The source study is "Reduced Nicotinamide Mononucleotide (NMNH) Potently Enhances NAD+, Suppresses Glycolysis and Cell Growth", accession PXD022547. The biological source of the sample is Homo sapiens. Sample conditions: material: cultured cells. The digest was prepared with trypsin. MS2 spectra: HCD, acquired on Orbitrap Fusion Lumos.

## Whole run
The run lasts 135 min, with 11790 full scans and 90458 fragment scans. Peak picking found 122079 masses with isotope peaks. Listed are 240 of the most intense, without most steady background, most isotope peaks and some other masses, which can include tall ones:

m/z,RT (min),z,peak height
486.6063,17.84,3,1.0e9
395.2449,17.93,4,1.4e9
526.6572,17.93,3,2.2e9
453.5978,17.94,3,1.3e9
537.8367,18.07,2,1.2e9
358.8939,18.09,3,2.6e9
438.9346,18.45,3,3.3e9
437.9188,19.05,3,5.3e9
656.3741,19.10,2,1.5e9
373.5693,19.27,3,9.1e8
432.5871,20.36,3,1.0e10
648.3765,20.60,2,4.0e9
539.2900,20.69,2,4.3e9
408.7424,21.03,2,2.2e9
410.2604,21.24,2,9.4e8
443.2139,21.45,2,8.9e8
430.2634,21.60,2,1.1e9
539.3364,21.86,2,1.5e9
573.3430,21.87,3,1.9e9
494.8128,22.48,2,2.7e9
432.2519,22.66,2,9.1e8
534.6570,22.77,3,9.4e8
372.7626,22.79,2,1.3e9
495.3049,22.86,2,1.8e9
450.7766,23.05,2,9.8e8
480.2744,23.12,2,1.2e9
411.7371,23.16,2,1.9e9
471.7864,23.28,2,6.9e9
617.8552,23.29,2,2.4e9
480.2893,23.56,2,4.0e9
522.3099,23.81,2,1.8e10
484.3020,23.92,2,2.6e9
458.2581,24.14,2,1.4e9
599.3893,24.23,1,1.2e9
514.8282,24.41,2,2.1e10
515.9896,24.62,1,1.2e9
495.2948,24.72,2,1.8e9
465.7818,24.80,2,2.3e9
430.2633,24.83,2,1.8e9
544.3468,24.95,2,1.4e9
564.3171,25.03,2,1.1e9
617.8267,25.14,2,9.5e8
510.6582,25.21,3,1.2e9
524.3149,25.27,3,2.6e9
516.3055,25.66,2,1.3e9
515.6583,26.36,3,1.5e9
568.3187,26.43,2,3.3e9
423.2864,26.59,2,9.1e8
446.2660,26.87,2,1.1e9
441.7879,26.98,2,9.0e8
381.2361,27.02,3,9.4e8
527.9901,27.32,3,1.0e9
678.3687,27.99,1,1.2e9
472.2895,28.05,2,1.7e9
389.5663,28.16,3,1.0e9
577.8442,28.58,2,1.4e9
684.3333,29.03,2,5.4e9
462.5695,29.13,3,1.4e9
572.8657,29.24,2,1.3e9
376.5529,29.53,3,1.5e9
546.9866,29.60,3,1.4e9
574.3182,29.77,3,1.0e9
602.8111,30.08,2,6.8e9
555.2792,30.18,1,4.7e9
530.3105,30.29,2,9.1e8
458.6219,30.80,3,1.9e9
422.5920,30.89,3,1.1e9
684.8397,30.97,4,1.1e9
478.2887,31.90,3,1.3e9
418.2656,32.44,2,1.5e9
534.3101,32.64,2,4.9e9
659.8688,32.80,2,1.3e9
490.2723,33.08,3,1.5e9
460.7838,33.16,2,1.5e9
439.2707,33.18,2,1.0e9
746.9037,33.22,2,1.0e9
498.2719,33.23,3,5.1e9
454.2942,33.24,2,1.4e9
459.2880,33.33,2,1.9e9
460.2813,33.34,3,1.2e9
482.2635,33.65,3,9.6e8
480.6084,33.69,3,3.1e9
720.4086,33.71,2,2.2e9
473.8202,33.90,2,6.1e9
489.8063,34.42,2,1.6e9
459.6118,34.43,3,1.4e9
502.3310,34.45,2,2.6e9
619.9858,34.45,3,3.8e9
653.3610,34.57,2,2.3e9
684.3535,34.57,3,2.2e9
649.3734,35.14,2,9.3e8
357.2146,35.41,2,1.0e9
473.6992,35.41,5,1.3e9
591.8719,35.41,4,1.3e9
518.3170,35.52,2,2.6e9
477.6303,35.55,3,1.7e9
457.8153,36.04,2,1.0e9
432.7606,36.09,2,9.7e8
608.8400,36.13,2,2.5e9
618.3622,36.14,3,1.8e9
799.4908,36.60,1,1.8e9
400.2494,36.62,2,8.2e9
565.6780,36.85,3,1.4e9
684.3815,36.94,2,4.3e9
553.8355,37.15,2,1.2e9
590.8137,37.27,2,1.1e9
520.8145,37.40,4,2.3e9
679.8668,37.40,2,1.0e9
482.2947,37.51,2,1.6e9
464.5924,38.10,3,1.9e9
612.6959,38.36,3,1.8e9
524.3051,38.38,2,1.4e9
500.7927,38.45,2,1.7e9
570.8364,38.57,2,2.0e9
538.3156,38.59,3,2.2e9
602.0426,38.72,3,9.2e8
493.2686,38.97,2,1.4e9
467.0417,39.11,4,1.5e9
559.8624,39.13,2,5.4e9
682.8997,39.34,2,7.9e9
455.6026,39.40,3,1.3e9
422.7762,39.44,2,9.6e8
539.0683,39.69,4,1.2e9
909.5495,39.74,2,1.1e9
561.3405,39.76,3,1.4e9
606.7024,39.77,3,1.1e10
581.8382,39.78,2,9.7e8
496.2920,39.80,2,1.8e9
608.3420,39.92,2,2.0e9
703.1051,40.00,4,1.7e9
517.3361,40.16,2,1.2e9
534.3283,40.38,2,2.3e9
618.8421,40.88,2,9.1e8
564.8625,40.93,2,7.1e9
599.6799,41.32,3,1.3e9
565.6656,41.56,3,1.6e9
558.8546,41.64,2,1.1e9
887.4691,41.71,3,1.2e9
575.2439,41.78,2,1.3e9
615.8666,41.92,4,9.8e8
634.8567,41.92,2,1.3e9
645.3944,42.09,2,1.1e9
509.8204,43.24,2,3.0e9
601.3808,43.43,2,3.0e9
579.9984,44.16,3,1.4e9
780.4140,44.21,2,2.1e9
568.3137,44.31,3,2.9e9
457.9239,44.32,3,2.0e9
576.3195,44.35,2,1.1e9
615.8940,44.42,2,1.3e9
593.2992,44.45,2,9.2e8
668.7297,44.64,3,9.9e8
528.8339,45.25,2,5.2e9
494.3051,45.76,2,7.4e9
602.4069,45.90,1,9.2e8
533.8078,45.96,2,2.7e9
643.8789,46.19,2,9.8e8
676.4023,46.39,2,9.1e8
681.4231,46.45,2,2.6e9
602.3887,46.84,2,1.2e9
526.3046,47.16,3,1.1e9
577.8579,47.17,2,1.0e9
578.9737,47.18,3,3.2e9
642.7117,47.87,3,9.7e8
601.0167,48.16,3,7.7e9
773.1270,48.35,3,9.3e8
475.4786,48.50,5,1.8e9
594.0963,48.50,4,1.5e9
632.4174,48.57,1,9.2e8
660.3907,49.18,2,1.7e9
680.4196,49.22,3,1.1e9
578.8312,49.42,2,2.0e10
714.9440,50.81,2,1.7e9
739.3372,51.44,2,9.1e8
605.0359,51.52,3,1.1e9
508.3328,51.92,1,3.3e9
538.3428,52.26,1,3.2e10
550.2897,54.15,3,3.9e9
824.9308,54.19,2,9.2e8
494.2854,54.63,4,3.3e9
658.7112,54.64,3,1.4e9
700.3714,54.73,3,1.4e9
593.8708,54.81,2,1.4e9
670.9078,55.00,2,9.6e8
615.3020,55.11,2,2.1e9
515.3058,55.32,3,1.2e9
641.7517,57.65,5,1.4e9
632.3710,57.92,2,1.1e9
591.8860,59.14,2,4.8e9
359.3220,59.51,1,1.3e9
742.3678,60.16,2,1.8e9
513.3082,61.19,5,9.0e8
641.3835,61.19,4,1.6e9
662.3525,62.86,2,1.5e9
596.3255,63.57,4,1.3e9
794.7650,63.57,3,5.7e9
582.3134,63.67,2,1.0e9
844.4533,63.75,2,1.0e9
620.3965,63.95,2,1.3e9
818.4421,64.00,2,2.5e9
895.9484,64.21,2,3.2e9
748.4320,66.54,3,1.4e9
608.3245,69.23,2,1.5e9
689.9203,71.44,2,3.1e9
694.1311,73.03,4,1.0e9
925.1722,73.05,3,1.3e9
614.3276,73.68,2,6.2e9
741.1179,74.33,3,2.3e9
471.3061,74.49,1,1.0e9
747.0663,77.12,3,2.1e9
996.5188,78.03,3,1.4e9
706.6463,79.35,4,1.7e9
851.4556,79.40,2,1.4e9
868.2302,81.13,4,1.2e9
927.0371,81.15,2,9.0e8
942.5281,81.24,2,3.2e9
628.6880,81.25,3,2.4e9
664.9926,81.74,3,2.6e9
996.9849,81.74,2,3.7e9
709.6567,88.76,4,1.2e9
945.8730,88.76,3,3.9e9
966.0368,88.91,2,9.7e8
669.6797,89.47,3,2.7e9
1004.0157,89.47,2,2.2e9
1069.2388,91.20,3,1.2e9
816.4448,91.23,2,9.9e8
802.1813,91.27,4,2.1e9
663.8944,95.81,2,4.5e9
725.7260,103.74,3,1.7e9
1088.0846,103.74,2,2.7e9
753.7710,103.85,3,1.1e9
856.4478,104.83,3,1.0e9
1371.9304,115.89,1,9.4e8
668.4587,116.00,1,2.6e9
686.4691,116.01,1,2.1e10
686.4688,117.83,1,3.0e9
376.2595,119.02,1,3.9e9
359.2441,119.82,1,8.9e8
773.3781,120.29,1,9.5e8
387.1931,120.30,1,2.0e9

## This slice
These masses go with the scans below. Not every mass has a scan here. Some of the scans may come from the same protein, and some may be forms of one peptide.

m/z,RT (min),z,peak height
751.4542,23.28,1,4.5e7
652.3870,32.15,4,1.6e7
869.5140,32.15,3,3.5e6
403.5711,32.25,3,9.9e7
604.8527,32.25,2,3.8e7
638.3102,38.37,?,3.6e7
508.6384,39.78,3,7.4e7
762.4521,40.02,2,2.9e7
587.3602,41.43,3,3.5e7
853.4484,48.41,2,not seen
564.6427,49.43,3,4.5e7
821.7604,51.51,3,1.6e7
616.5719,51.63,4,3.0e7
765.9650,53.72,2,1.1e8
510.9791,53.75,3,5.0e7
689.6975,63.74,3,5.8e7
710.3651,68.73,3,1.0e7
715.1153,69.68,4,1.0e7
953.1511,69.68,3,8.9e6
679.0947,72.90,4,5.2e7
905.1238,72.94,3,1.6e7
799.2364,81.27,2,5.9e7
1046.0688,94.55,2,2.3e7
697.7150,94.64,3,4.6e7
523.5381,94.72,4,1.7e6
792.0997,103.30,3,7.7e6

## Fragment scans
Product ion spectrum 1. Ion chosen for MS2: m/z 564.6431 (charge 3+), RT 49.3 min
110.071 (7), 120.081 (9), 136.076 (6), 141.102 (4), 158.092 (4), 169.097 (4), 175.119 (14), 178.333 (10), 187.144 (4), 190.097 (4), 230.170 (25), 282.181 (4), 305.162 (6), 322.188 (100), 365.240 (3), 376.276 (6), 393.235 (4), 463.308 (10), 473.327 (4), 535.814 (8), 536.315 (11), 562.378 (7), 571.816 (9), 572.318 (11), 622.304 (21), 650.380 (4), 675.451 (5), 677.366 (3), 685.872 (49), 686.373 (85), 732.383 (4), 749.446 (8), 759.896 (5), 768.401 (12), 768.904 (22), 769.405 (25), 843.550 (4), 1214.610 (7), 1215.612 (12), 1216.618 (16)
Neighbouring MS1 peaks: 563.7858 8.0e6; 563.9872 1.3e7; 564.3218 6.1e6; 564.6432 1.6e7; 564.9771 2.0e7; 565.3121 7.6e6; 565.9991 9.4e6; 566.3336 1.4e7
Best candidate: [+229.1629]-YNDYK[+229.1629]LDFR [99%]
Source protein: Serrate RNA effector molecule homolog (SRRT, Q9BXP5)
Ion assignments:
322.188  y2
685.872  b7++
230.170  cleaved tag
622.304  b3
175.119  y1
572.318  b5++ iso1
120.081  imm F
571.816  b5++
535.814  y6++
136.076  imm Y
305.162  y2-NH3
393.235  b1
158.092  y1-NH3
365.240  a1

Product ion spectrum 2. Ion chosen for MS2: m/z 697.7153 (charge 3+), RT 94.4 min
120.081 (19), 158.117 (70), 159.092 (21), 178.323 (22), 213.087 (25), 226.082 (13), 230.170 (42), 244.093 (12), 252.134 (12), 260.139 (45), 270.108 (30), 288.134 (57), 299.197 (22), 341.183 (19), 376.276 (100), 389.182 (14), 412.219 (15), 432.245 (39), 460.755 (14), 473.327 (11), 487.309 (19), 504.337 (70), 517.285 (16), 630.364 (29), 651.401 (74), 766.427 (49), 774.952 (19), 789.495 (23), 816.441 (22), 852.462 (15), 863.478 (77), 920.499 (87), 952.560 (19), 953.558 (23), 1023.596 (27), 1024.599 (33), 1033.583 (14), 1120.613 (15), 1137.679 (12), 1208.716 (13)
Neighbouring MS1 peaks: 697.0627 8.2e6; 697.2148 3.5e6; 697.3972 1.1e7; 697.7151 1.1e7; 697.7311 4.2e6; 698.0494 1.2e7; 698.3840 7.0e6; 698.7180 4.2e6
Best candidate: TWIEGLTGLSIGPDFQK[+229.1629] [99%]
Source protein: Calponin-2 (CNN2, Q99439)
Ion assignments:
376.276  y1
920.499  y6
863.478  y5
651.401  y3
504.337  y2
288.134  b2
766.427  y4
260.139  a2
230.170  cleaved tag
432.245  y5++
270.108  internal GPD
213.087  internal PD
159.092  imm W
120.081  imm F
487.309  y2-NH3
1120.613  y8
460.755  y6++
1033.583  y7

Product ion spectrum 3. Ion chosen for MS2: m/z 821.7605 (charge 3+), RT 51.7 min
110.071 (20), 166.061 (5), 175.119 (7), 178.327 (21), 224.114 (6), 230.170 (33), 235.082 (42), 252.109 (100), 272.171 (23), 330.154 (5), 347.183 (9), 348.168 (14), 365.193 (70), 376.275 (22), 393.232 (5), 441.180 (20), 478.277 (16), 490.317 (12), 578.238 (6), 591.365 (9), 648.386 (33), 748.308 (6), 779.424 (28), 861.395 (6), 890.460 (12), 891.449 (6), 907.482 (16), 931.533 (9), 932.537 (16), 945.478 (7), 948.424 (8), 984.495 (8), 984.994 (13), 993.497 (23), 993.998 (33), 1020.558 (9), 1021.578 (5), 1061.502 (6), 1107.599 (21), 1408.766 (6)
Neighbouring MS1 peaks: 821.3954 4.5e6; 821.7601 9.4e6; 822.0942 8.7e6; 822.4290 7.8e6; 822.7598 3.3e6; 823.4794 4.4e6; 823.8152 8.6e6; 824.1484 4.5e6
Best candidate: NHILPPMDHSTISLQMGTNK[+229.1629] [99%]
Source protein: Calponin-2 (CNN2, Q99439)
Ion assignments:
252.109  b2
365.193  b3
235.082  b2-NH3
993.998  y16++ iso1
230.170  cleaved tag
648.386  y4
779.424  y5
993.497  y16++
376.275  y1
1107.599  y8
110.071  imm H
441.180  internal PPMD
907.482  y6
478.277  b4
348.168  b3-NH3
984.994  y16-NH3++
490.317  y2
890.460  y6-NH3
1020.558  y7
347.183  b3-H2O
591.365  y3
984.495  y16-H2O++
578.238  internal PPMDH
1408.766  y11
224.114  a2

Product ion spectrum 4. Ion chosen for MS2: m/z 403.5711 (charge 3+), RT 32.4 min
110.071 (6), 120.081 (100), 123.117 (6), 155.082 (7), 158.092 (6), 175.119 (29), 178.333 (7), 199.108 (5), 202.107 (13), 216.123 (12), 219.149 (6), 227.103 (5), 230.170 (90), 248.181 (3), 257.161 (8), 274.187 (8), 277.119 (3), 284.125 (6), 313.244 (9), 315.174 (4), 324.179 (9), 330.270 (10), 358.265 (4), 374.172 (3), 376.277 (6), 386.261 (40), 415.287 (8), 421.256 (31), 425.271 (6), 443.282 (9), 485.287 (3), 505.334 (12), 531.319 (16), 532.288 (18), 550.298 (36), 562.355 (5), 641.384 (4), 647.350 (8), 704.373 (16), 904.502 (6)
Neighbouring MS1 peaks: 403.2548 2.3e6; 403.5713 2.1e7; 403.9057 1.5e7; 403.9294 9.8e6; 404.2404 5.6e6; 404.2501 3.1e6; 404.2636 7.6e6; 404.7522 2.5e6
Best candidate: FK[+229.1629]GPEFVR [99%]
Source protein: Serrate RNA effector molecule homolog (SRRT, Q9BXP5)
Ion assignments:
120.081  imm F
230.170  cleaved tag
550.298  y4
421.256  y3
175.119  y1
532.288  y4-H2O
704.373  y6
531.319  y7++
505.334  b2
324.179  y5++
274.187  y2
647.350  y5
257.161  y2-NH3
415.287  internal K[+229.1629]G
155.082  internal GP
158.092  y1-NH3
284.125  internal GPE
227.103  internal PE
562.355  b3
199.108  internal PE-CO
315.174  y5-H2O++
641.384  internal K[+229.1629]GPE
277.119  internal EF
374.172  internal PEF

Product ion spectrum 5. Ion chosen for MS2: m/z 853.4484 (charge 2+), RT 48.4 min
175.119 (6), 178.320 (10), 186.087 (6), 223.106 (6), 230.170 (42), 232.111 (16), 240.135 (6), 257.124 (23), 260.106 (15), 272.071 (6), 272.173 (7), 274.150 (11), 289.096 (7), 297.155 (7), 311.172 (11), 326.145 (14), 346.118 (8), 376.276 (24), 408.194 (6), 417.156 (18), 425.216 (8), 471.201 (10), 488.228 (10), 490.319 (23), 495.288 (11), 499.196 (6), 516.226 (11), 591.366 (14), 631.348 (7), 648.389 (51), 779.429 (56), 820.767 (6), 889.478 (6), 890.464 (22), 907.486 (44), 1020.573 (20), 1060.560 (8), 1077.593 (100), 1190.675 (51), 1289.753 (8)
Best candidate: AGQC[+57.0215]VIGLQMGTNK[+229.1629] [99%]
Source protein: Calponin-2 (CNN2, Q99439)
Ion assignments:
1077.593  y8
779.429  y5
648.389  y4
1190.675  y9
907.486  y6
230.170  cleaved tag
376.276  y1
257.124  b3
490.319  y2
890.464  y6-NH3
1020.573  y7
417.156  b4
232.111  internal C[+57.0215]V-CO
260.106  internal C[+57.0215]V
591.366  y3
516.226  b5
488.228  a5
1289.753  y10
1060.560  y8-NH3
346.118  internal GQC[+57.0215]
289.096  internal QC[+57.0215]
889.478  y6-H2O
499.196  b5-NH3
186.087  internal GQ

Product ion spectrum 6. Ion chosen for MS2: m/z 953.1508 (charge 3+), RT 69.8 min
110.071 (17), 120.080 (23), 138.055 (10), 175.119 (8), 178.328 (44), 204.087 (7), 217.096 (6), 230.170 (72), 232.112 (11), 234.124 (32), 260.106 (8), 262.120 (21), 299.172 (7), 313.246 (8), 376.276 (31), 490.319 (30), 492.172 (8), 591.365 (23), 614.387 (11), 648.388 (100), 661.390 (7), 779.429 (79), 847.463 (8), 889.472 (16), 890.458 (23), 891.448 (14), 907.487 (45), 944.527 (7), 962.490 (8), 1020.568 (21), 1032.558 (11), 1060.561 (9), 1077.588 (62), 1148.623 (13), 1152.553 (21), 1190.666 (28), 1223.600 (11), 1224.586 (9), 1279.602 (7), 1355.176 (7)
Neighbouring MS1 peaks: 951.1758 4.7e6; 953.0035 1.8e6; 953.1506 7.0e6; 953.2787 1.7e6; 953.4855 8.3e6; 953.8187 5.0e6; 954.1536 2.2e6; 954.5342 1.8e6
Against scan 5, this peptide measures about 1151.55 Da heavier. Recurring here: that scan's y2, y3, y4, y5, y6, y7, y8 and y9.
Best candidate: NFDDATMK[+229.1629]AGQC[+57.0215]VIGLQMGTNK[+229.1629] [99%]
Source protein: Calponin-2 (CNN2, Q99439)
Ion assignments:
648.388  y4
779.429  y5
230.170  cleaved tag
1077.588  y8
907.487  y6
234.124  a2
376.276  y1
490.319  y2
1190.666  y9
591.365  y3
890.458  y6-NH3
120.080  imm F
262.120  b2
1152.553  b8
1020.568  y7
889.472  y6-H2O
1223.600  b9
232.112  internal C[+57.0215]V-CO
1060.561  y8-NH3
260.106  internal C[+57.0215]V
492.172  b4
661.390  internal ATMK[+229.1629]
299.172  internal GLQ

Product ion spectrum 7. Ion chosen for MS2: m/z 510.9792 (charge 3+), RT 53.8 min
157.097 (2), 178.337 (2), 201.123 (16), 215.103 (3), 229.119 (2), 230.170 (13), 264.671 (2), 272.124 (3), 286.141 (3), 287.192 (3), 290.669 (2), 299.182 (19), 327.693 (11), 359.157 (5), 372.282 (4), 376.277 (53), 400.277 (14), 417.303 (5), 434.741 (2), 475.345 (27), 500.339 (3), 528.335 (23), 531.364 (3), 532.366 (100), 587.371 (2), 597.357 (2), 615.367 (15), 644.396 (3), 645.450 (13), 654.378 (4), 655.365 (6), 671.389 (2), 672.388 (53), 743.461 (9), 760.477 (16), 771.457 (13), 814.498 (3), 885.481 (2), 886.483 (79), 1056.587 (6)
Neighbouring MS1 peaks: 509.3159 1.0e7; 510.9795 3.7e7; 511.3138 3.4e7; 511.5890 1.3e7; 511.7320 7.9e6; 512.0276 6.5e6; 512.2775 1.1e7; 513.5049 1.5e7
Best candidate: [+229.1629]-GLQSGVDIGVK[+229.1629] [99%]
Source protein: Calponin-2 (CNN2, Q99439)
Ion assignments:
532.366  y3
886.483  b7
672.388  b5
376.277  y1
475.345  y2
528.335  b3
201.123  internal DI-CO
760.477  y5
615.367  b4
400.277  b2
230.170  cleaved tag
771.457  b6
645.450  y4
743.461  a6
1056.587  b9
655.365  b5-NH3
359.157  internal SGVD
654.378  b5-H2O
372.282  a2
272.124  internal GVD
287.192  b1
500.339  a3
644.396  a5
215.103  internal VD
286.141  internal DIG
587.371  a4
229.119  internal DI
597.357  b4-H2O
157.097  internal GV

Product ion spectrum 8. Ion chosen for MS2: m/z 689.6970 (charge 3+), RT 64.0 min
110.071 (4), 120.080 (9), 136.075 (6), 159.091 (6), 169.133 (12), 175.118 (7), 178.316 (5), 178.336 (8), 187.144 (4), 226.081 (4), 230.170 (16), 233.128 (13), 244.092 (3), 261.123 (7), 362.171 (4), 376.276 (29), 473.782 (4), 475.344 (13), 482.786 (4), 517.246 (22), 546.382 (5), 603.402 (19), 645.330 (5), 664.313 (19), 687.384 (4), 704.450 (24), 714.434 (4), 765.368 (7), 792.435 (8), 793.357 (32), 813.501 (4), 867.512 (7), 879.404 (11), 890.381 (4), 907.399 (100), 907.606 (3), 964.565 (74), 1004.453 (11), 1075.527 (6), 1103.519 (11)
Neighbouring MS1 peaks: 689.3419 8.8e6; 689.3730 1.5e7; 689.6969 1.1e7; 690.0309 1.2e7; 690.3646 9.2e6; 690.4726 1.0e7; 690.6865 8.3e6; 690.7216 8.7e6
Best candidate: [+229.1629]-DGDFENPVPYTGAVK[+229.1629] [99%]
Source protein: Endoplasmic reticulum resident protein 29 (ERP29, P30040)
Ion assignments:
907.399  b6
964.565  y7
793.357  b5
376.276  y1
704.450  y5
517.246  b3
603.402  y4
664.313  b4
230.170  cleaved tag
233.128  internal PY-CO
475.344  y2
879.404  a6
1103.519  b8
1004.453  b7
120.080  imm F
261.123  internal PY
867.512  y6
1075.527  a8
136.075  imm Y
546.382  y3
226.081  internal EN-H2O
482.786  y7++
473.782  y7-H2O++
362.171  internal PYT
244.092  internal EN

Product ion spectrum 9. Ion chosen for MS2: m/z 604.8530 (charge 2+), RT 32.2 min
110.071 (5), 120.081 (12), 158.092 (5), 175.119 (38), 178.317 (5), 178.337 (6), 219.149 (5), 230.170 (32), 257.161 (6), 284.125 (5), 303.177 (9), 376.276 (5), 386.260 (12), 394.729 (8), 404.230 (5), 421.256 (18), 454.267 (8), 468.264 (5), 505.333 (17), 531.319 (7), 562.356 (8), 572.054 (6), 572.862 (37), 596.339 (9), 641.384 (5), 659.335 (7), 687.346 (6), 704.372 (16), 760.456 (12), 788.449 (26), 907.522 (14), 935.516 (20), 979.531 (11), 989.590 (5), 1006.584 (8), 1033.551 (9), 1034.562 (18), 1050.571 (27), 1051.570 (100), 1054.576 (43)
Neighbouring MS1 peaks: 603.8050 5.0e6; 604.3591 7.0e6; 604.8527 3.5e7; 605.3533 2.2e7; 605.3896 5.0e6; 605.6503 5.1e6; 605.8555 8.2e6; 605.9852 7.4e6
Same neutral mass as scan 4, in a different charge state and at about the same time. Shared peaks include that scan's b2, b3, y1, y3, y6 and y7++.
Best candidate: FK[+229.1629]GPEFVR [99%]
Source protein: Serrate RNA effector molecule homolog (SRRT, Q9BXP5)
Ion assignments:
175.119  y1
230.170  cleaved tag
788.449  b5
935.516  b6
421.256  y3
505.333  b2
704.372  y6
907.522  a6
120.081  imm F
760.456  a5
596.339  p-NH3++
562.356  b3
394.729  b5++
531.319  y7++
257.161  y2-NH3
687.346  y6-NH3
284.125  internal GPE
641.384  internal K[+229.1629]GPE
158.092  y1-NH3
468.264  b6++
404.230  y3-NH3

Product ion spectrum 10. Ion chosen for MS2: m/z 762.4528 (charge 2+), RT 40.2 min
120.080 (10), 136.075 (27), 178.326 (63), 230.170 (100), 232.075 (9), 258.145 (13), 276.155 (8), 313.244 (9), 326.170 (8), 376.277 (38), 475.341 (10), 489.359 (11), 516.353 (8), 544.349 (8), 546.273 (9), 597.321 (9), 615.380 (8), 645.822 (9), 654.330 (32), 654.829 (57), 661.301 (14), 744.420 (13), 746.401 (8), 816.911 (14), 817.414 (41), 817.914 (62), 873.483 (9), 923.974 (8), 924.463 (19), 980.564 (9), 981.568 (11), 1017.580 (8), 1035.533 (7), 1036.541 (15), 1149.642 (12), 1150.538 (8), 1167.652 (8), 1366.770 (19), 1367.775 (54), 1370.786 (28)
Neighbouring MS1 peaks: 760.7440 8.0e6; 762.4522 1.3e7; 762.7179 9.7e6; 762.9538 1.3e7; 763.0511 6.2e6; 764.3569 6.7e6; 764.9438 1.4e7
Best candidate: K[+229.1629]WAEQYLK[+229.1629] [65%] / another sequence or form [35%]
Source protein: Endoplasmic reticulum resident protein 29 (ERP29, P30040), if the peptide is right
Ion assignments:
230.170  cleaved tag
376.277  y1
136.075  imm Y
744.420  b4
489.359  y2
980.564  y6
544.349  b2
516.353  a2
615.380  b3
1035.533  b6

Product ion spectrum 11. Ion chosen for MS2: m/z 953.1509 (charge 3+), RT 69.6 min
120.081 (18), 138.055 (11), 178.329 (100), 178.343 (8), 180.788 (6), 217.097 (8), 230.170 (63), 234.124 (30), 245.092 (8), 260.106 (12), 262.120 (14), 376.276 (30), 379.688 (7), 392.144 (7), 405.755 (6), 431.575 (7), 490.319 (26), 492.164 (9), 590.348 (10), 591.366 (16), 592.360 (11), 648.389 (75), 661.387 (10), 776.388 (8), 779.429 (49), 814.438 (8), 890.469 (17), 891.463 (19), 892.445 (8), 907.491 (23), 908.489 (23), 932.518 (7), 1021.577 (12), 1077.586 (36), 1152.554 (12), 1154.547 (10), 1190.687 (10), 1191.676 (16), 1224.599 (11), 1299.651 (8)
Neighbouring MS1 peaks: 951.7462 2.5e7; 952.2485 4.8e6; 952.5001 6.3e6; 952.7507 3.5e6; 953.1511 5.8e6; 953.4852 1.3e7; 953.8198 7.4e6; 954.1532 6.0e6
Same precursor as scan 6 and at about the same time. Shared peaks include scan 6's y1, y2, y3, y4, y5, y6, y8 and y9.
Best candidate: NFDDATMK[+229.1629]AGQC[+57.0215]VIGLQMGTNK[+229.1629] [99%]
Source protein: Calponin-2 (CNN2, Q99439)
Ion assignments:
648.389  y4
230.170  cleaved tag
779.429  y5
1077.586  y8
234.124  a2
376.276  y1
490.319  y2
908.489  y6 iso1
907.491  y6
120.081  imm F
890.469  y6-NH3
591.366  y3
262.120  b2
1152.554  b8
260.106  internal C[+57.0215]V
661.387  internal ATMK[+229.1629]
1190.687  y9
245.092  b2-NH3

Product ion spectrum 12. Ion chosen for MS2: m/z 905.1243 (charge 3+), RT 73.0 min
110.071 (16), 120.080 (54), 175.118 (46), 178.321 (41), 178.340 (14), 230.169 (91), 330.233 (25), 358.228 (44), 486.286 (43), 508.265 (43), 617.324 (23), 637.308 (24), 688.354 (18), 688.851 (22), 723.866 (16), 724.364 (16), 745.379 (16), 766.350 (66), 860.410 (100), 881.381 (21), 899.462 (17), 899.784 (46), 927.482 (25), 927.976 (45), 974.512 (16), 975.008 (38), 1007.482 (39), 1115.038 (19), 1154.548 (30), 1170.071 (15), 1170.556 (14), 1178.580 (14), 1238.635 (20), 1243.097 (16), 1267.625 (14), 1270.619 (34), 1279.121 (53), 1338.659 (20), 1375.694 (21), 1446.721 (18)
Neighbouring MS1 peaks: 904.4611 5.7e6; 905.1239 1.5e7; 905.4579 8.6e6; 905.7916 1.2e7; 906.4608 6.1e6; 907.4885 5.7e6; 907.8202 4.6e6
Best candidate: [+229.1629]-QQMQDFFLAHK[+229.1629]DEEWFR [99%]
Source protein: Serrate RNA effector molecule homolog (SRRT, Q9BXP5)
Ion assignments:
860.410  b5
230.169  cleaved tag
766.350  y5
120.080  imm F
175.118  y1
927.976  y12++ iso1
358.228  b1
508.265  y3
486.286  b2
1007.482  b6
1154.548  b7
927.482  y12++
330.233  a1
637.308  y4
617.324  b3
688.851  y8++ iso1
1375.694  y8
881.381  y6
1338.659  b9
1238.635  y7
1446.721  y9
688.354  y8++
724.364  y9++ iso1
974.512  b12++
745.379  b4
110.071  imm H
723.866  y9++
1170.071  y16-NH3++
1178.580  y16++
1267.625  b8

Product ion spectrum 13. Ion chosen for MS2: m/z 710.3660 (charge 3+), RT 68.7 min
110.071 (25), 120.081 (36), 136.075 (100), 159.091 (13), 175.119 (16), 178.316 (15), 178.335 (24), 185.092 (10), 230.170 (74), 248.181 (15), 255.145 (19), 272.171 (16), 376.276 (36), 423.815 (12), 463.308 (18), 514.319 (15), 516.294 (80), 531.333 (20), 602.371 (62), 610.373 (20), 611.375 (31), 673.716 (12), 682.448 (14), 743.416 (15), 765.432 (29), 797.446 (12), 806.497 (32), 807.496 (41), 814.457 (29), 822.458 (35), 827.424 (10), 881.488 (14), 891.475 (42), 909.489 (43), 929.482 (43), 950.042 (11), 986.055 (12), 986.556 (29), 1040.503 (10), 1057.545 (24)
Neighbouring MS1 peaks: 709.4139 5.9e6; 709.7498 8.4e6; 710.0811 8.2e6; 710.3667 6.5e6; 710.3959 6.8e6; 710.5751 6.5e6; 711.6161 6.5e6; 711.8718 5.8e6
Best candidate: [+229.1629]-VTTAYGSYQDANIPFPR [99%]
Source protein: GATOR2 complex protein WDR59 (WDR59, Q6PJI9)
Ion assignments:
136.075  imm Y
516.294  y4
230.170  cleaved tag
602.371  b4
909.489  b7
929.482  y8
891.475  b7-H2O
120.081  imm F
822.458  b6
814.457  y7
765.432  b5
1057.545  y9
531.333  b3
255.145  y2-NH3
175.119  y1
272.171  y2
743.416  y6
881.488  a7

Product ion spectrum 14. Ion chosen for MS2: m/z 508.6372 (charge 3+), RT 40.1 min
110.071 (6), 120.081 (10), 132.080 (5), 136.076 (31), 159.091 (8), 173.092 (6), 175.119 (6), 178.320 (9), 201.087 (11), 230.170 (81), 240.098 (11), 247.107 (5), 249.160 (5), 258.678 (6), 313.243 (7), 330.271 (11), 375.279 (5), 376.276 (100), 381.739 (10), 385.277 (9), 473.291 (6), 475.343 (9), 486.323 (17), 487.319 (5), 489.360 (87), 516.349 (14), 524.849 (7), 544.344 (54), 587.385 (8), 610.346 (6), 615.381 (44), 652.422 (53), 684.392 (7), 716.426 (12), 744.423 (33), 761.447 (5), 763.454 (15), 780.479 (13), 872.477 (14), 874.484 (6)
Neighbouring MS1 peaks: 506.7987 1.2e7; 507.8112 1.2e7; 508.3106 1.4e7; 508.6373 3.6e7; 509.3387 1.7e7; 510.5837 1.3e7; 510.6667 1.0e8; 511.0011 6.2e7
Best candidate: K[+229.1629]WAEQYLK[+229.1629] [90%]
Source protein: Endoplasmic reticulum resident protein 29 (ERP29, P30040)
Ion assignments:
376.276  y1
489.360  y2
230.170  cleaved tag
544.344  b2
652.422  y3
615.381  b3
744.423  b4
136.076  imm Y
763.454  y4-NH3
516.349  a2
872.477  b5
780.479  y4
716.426  a4
201.087  internal AE
330.271  a1
159.091  imm W
587.385  a3
173.092  internal AE-CO

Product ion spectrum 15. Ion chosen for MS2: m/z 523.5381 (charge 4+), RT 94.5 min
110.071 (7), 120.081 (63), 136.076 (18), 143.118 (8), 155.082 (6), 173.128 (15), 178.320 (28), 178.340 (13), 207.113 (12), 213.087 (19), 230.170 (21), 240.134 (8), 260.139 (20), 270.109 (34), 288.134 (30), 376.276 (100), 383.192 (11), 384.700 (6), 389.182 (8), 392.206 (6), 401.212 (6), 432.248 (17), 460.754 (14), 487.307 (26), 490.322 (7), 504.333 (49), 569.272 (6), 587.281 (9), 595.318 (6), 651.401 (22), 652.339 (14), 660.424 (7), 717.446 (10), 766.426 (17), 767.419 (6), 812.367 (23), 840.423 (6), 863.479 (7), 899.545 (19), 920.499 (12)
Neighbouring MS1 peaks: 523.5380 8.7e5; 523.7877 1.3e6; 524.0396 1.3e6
The same neutral mass as scan 2, in a different charge state and at about the same time. The peaks in common include that scan's y1, y2, y3, y4, y5, y5++, y6 and y6++.
Best candidate: TWIEGLTGLSIGPDFQK[+229.1629] [99%]
Source protein: Calponin-2 (CNN2, Q99439)
Ion assignments:
376.276  y1
120.081  imm F
504.333  y2
270.109  internal GPD
288.134  b2
487.307  y2-NH3
651.401  y3
230.170  cleaved tag
260.139  a2
213.087  internal PD
766.426  y4
432.248  y5++
460.754  y6++
920.499  y6
383.192  internal IGPD
587.281  b5
863.479  y5
155.082  internal GP
401.212  b3
569.272  b5-H2O
840.423  b8-H2O

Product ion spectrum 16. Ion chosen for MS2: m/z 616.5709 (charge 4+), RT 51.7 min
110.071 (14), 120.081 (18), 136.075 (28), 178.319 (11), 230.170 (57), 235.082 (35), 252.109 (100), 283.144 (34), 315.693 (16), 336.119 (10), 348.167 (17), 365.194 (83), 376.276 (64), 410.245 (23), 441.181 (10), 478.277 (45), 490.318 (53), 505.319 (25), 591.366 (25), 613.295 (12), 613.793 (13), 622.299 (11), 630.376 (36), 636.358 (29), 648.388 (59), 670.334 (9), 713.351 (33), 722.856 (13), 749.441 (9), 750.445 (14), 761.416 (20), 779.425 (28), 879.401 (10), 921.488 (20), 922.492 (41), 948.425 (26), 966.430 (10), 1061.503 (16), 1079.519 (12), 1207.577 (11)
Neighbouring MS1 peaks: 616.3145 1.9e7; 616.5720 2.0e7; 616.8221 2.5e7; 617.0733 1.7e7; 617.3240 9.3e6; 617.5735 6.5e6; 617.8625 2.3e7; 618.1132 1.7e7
The same neutral mass as scan 3, in a different charge state and at about the same time. The peaks in common include scan 3's b2, b3, b4, y1, y2, y3, y4 and y5.
Best candidate: NHILPPMDHSTISLQMGTNK[+229.1629] [90%]
Source protein: Calponin-2 (CNN2, Q99439)
Ion assignments:
252.109  b2
365.194  b3
376.276  y1
648.388  y4
230.170  cleaved tag
490.318  y2
478.277  b4
630.376  y4-H2O
235.082  b2-NH3
713.351  b13-H2O++
779.425  y5
591.366  y3
761.416  y5-H2O
348.167  b3-NH3
315.693  y4-H2O++
110.071  imm H
613.793  b11-H2O++ iso1
613.295  b11-H2O++
622.299  b11++
441.181  internal PPMD

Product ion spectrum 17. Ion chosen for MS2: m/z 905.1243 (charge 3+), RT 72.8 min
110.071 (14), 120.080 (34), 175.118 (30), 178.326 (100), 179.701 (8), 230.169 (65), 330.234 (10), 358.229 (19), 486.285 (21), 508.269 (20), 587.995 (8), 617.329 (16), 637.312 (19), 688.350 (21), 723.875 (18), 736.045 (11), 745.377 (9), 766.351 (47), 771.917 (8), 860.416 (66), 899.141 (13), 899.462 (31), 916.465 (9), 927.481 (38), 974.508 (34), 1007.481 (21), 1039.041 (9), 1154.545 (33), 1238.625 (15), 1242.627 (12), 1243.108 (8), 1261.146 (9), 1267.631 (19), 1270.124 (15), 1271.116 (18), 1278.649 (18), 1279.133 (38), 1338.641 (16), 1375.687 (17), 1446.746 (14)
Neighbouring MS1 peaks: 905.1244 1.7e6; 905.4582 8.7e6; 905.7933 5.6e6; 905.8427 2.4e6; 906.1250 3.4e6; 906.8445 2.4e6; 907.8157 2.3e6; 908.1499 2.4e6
The same precursor as scan 12 and at about the same time. Recurring here: scan 12's y4, y5, y7, y8, y8++, y9, y9++ and y12++.
Best candidate: [+229.1629]-QQMQDFFLAHK[+229.1629]DEEWFR [99%]
Source protein: Serrate RNA effector molecule homolog (SRRT, Q9BXP5)
Ion assignments:
860.416  b5
230.169  cleaved tag
766.351  y5
927.481  y12++
120.080  imm F
974.508  b12++
1154.545  b7
899.462  p-NH3+++
175.118  y1
688.350  y8++
1007.481  b6
486.285  b2
508.269  y3
637.312  y4
358.229  b1
1267.631  b8
723.875  y9++
1375.687  y8
617.329  b3
1238.625  y7
1270.124  b16++
110.071  imm H
1446.746  y9
330.234  a1
1039.041  b13++
1261.146  b16-H2O++
745.377  b4

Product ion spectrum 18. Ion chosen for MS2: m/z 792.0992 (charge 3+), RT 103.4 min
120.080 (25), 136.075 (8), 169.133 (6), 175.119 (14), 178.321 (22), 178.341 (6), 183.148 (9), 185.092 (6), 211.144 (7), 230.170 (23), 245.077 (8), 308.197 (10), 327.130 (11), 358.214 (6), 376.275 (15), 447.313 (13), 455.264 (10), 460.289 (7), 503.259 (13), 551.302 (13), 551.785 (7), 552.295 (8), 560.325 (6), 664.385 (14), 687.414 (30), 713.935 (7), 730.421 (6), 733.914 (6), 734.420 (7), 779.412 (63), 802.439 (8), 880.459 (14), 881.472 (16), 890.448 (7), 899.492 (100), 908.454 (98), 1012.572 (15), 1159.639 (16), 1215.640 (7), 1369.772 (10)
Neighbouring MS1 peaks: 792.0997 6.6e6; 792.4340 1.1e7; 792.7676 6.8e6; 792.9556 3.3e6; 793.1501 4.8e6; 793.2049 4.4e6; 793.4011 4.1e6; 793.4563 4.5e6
Best candidate: [+229.1629]-SFSLDEPPLFIPDNIATIR [99%]
Source protein: PHD finger protein 3 (PHF3, Q92576)
Ion assignments:
899.492  y8
908.454  b6
779.412  b5
687.414  y6
120.080  imm F
230.170  cleaved tag
1159.639  y10
1012.572  y9
664.385  b4
175.119  y1
880.459  a6
551.302  b3
327.130  internal PDN
455.264  internal PPLF
1369.772  y12
308.197  internal PPL
183.148  internal PL-CO
245.077  internal DE
802.439  y7
460.289  y4
211.144  internal PL
1215.640  b9
890.448  b6-H2O
734.420  y13++ iso1
358.214  internal PLF
733.914  y13++

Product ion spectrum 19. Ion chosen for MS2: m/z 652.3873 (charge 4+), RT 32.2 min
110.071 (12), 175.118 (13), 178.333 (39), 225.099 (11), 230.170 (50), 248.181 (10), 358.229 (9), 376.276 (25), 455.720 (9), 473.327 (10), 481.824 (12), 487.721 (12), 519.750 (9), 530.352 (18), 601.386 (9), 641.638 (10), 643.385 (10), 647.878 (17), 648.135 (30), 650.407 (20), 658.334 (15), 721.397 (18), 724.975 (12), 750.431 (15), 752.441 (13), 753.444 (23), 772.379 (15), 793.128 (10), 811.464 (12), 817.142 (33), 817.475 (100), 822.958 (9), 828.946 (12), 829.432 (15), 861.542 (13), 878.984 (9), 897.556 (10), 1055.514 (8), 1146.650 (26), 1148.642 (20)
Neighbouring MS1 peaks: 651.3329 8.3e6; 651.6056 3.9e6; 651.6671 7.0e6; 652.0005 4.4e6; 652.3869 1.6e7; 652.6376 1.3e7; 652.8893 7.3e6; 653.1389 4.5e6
Best candidate: [+229.1629]-QGQDNLSSVK[+229.1629]ETQK[+229.1629]K[+229.1629] [99%]
Source protein: Endoplasmic reticulum resident protein 29 (ERP29, P30040)
Ion assignments:
230.170  cleaved tag
648.135  p-NH3++++
376.276  y1
650.407  y11+++
647.878  p-H2O++++
658.334  b4
772.379  b5
861.542  y9++
724.975  y6++
481.824  y4++
358.229  b1
822.958  b11++

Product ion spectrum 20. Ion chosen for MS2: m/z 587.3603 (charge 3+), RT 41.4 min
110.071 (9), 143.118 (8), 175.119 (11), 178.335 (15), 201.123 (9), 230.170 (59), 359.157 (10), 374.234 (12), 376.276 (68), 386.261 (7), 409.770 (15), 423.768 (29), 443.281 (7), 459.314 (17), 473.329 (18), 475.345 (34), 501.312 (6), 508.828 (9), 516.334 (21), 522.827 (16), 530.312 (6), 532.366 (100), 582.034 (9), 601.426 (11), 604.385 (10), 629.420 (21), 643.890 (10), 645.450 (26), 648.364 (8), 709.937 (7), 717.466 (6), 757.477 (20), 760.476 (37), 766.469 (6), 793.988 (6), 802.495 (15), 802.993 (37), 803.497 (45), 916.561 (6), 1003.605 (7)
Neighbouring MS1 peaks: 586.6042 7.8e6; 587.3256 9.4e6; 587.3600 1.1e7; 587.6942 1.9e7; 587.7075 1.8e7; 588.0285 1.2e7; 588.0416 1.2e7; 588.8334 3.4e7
Relative to scan 7, this peptide measures about 229.14 Da heavier. The peaks in common include that scan's y1, y2, y3, y4 and y5. Shifted by that mass: that scan's b1 to 516.334 (b3 here), b2 to 629.420 (b4 here), b3 to 757.477 (b5 here).
Best candidate: TK[+229.1629]GLQSGVDIGVK[+229.1629] [99%]
Source protein: Calponin-2 (CNN2, Q99439)
Ion assignments:
532.366  y3
376.276  y1
230.170  cleaved tag
760.476  y5
475.345  y2
645.450  y4
516.334  b3
629.420  b4
757.477  b5
459.314  b2
601.426  a4
359.157  internal SGVD
1003.605  y8
916.561  y7

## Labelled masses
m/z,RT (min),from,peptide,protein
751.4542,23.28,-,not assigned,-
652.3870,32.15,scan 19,[+229.1629]-QGQDNLSSVK[+229.1629]ETQK[+229.1629]K[+229.1629],ERP29
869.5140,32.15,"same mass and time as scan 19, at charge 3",[+229.1629]-QGQDNLSSVK[+229.1629]ETQK[+229.1629]K[+229.1629],ERP29
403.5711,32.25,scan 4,FK[+229.1629]GPEFVR,SRRT
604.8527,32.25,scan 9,FK[+229.1629]GPEFVR,SRRT
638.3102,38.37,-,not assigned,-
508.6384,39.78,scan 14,K[+229.1629]WAEQYLK[+229.1629],ERP29
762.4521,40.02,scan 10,K[+229.1629]WAEQYLK[+229.1629] (uncertain),"ERP29, if the peptide is right"
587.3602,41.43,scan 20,TK[+229.1629]GLQSGVDIGVK[+229.1629],CNN2
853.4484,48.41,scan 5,AGQC[+57.0215]VIGLQMGTNK[+229.1629],CNN2
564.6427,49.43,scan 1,[+229.1629]-YNDYK[+229.1629]LDFR,SRRT
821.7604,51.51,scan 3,NHILPPMDHSTISLQMGTNK[+229.1629],CNN2
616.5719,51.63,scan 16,NHILPPMDHSTISLQMGTNK[+229.1629],CNN2
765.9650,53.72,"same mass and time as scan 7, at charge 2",[+229.1629]-GLQSGVDIGVK[+229.1629],CNN2
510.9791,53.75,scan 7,[+229.1629]-GLQSGVDIGVK[+229.1629],CNN2
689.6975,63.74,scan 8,[+229.1629]-DGDFENPVPYTGAVK[+229.1629],ERP29
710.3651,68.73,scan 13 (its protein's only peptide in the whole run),[+229.1629]-VTTAYGSYQDANIPFPR,WDR59 (rests on one peptide)
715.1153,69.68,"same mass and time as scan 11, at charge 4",NFDDATMK[+229.1629]AGQC[+57.0215]VIGLQMGTNK[+229.1629],CNN2
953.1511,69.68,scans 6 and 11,NFDDATMK[+229.1629]AGQC[+57.0215]VIGLQMGTNK[+229.1629],CNN2
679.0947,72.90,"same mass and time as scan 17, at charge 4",[+229.1629]-QQMQDFFLAHK[+229.1629]DEEWFR,SRRT
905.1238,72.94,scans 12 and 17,[+229.1629]-QQMQDFFLAHK[+229.1629]DEEWFR,SRRT
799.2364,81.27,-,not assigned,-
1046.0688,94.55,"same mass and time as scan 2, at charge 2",TWIEGLTGLSIGPDFQK[+229.1629],CNN2
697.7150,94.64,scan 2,TWIEGLTGLSIGPDFQK[+229.1629],CNN2
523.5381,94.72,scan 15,TWIEGLTGLSIGPDFQK[+229.1629],CNN2
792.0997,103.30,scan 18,[+229.1629]-SFSLDEPPLFIPDNIATIR,PHF3

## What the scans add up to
- Scans 1, 4, 9, 12 and 17: 3 peptides of Serrate RNA effector molecule homolog (SRRT, Q9BXP5). These scans cover residues 172-180, 182-198 and 722-729 of its 876 residues.
- Scans 2, 3, 5, 6, 7, 11, 15, 16 and 20: 6 peptides of Calponin-2 (CNN2, Q99439). These scans cover residues 36-52, 133-145, 153-174 and 195-214 of its 309 residues.
- Scans 8, 14 and 19: 3 peptides of Endoplasmic reticulum resident protein 29 (ERP29, P30040). These scans cover residues 123-137 and 183-204 of its 261 residues. Scan 10 may belong here too.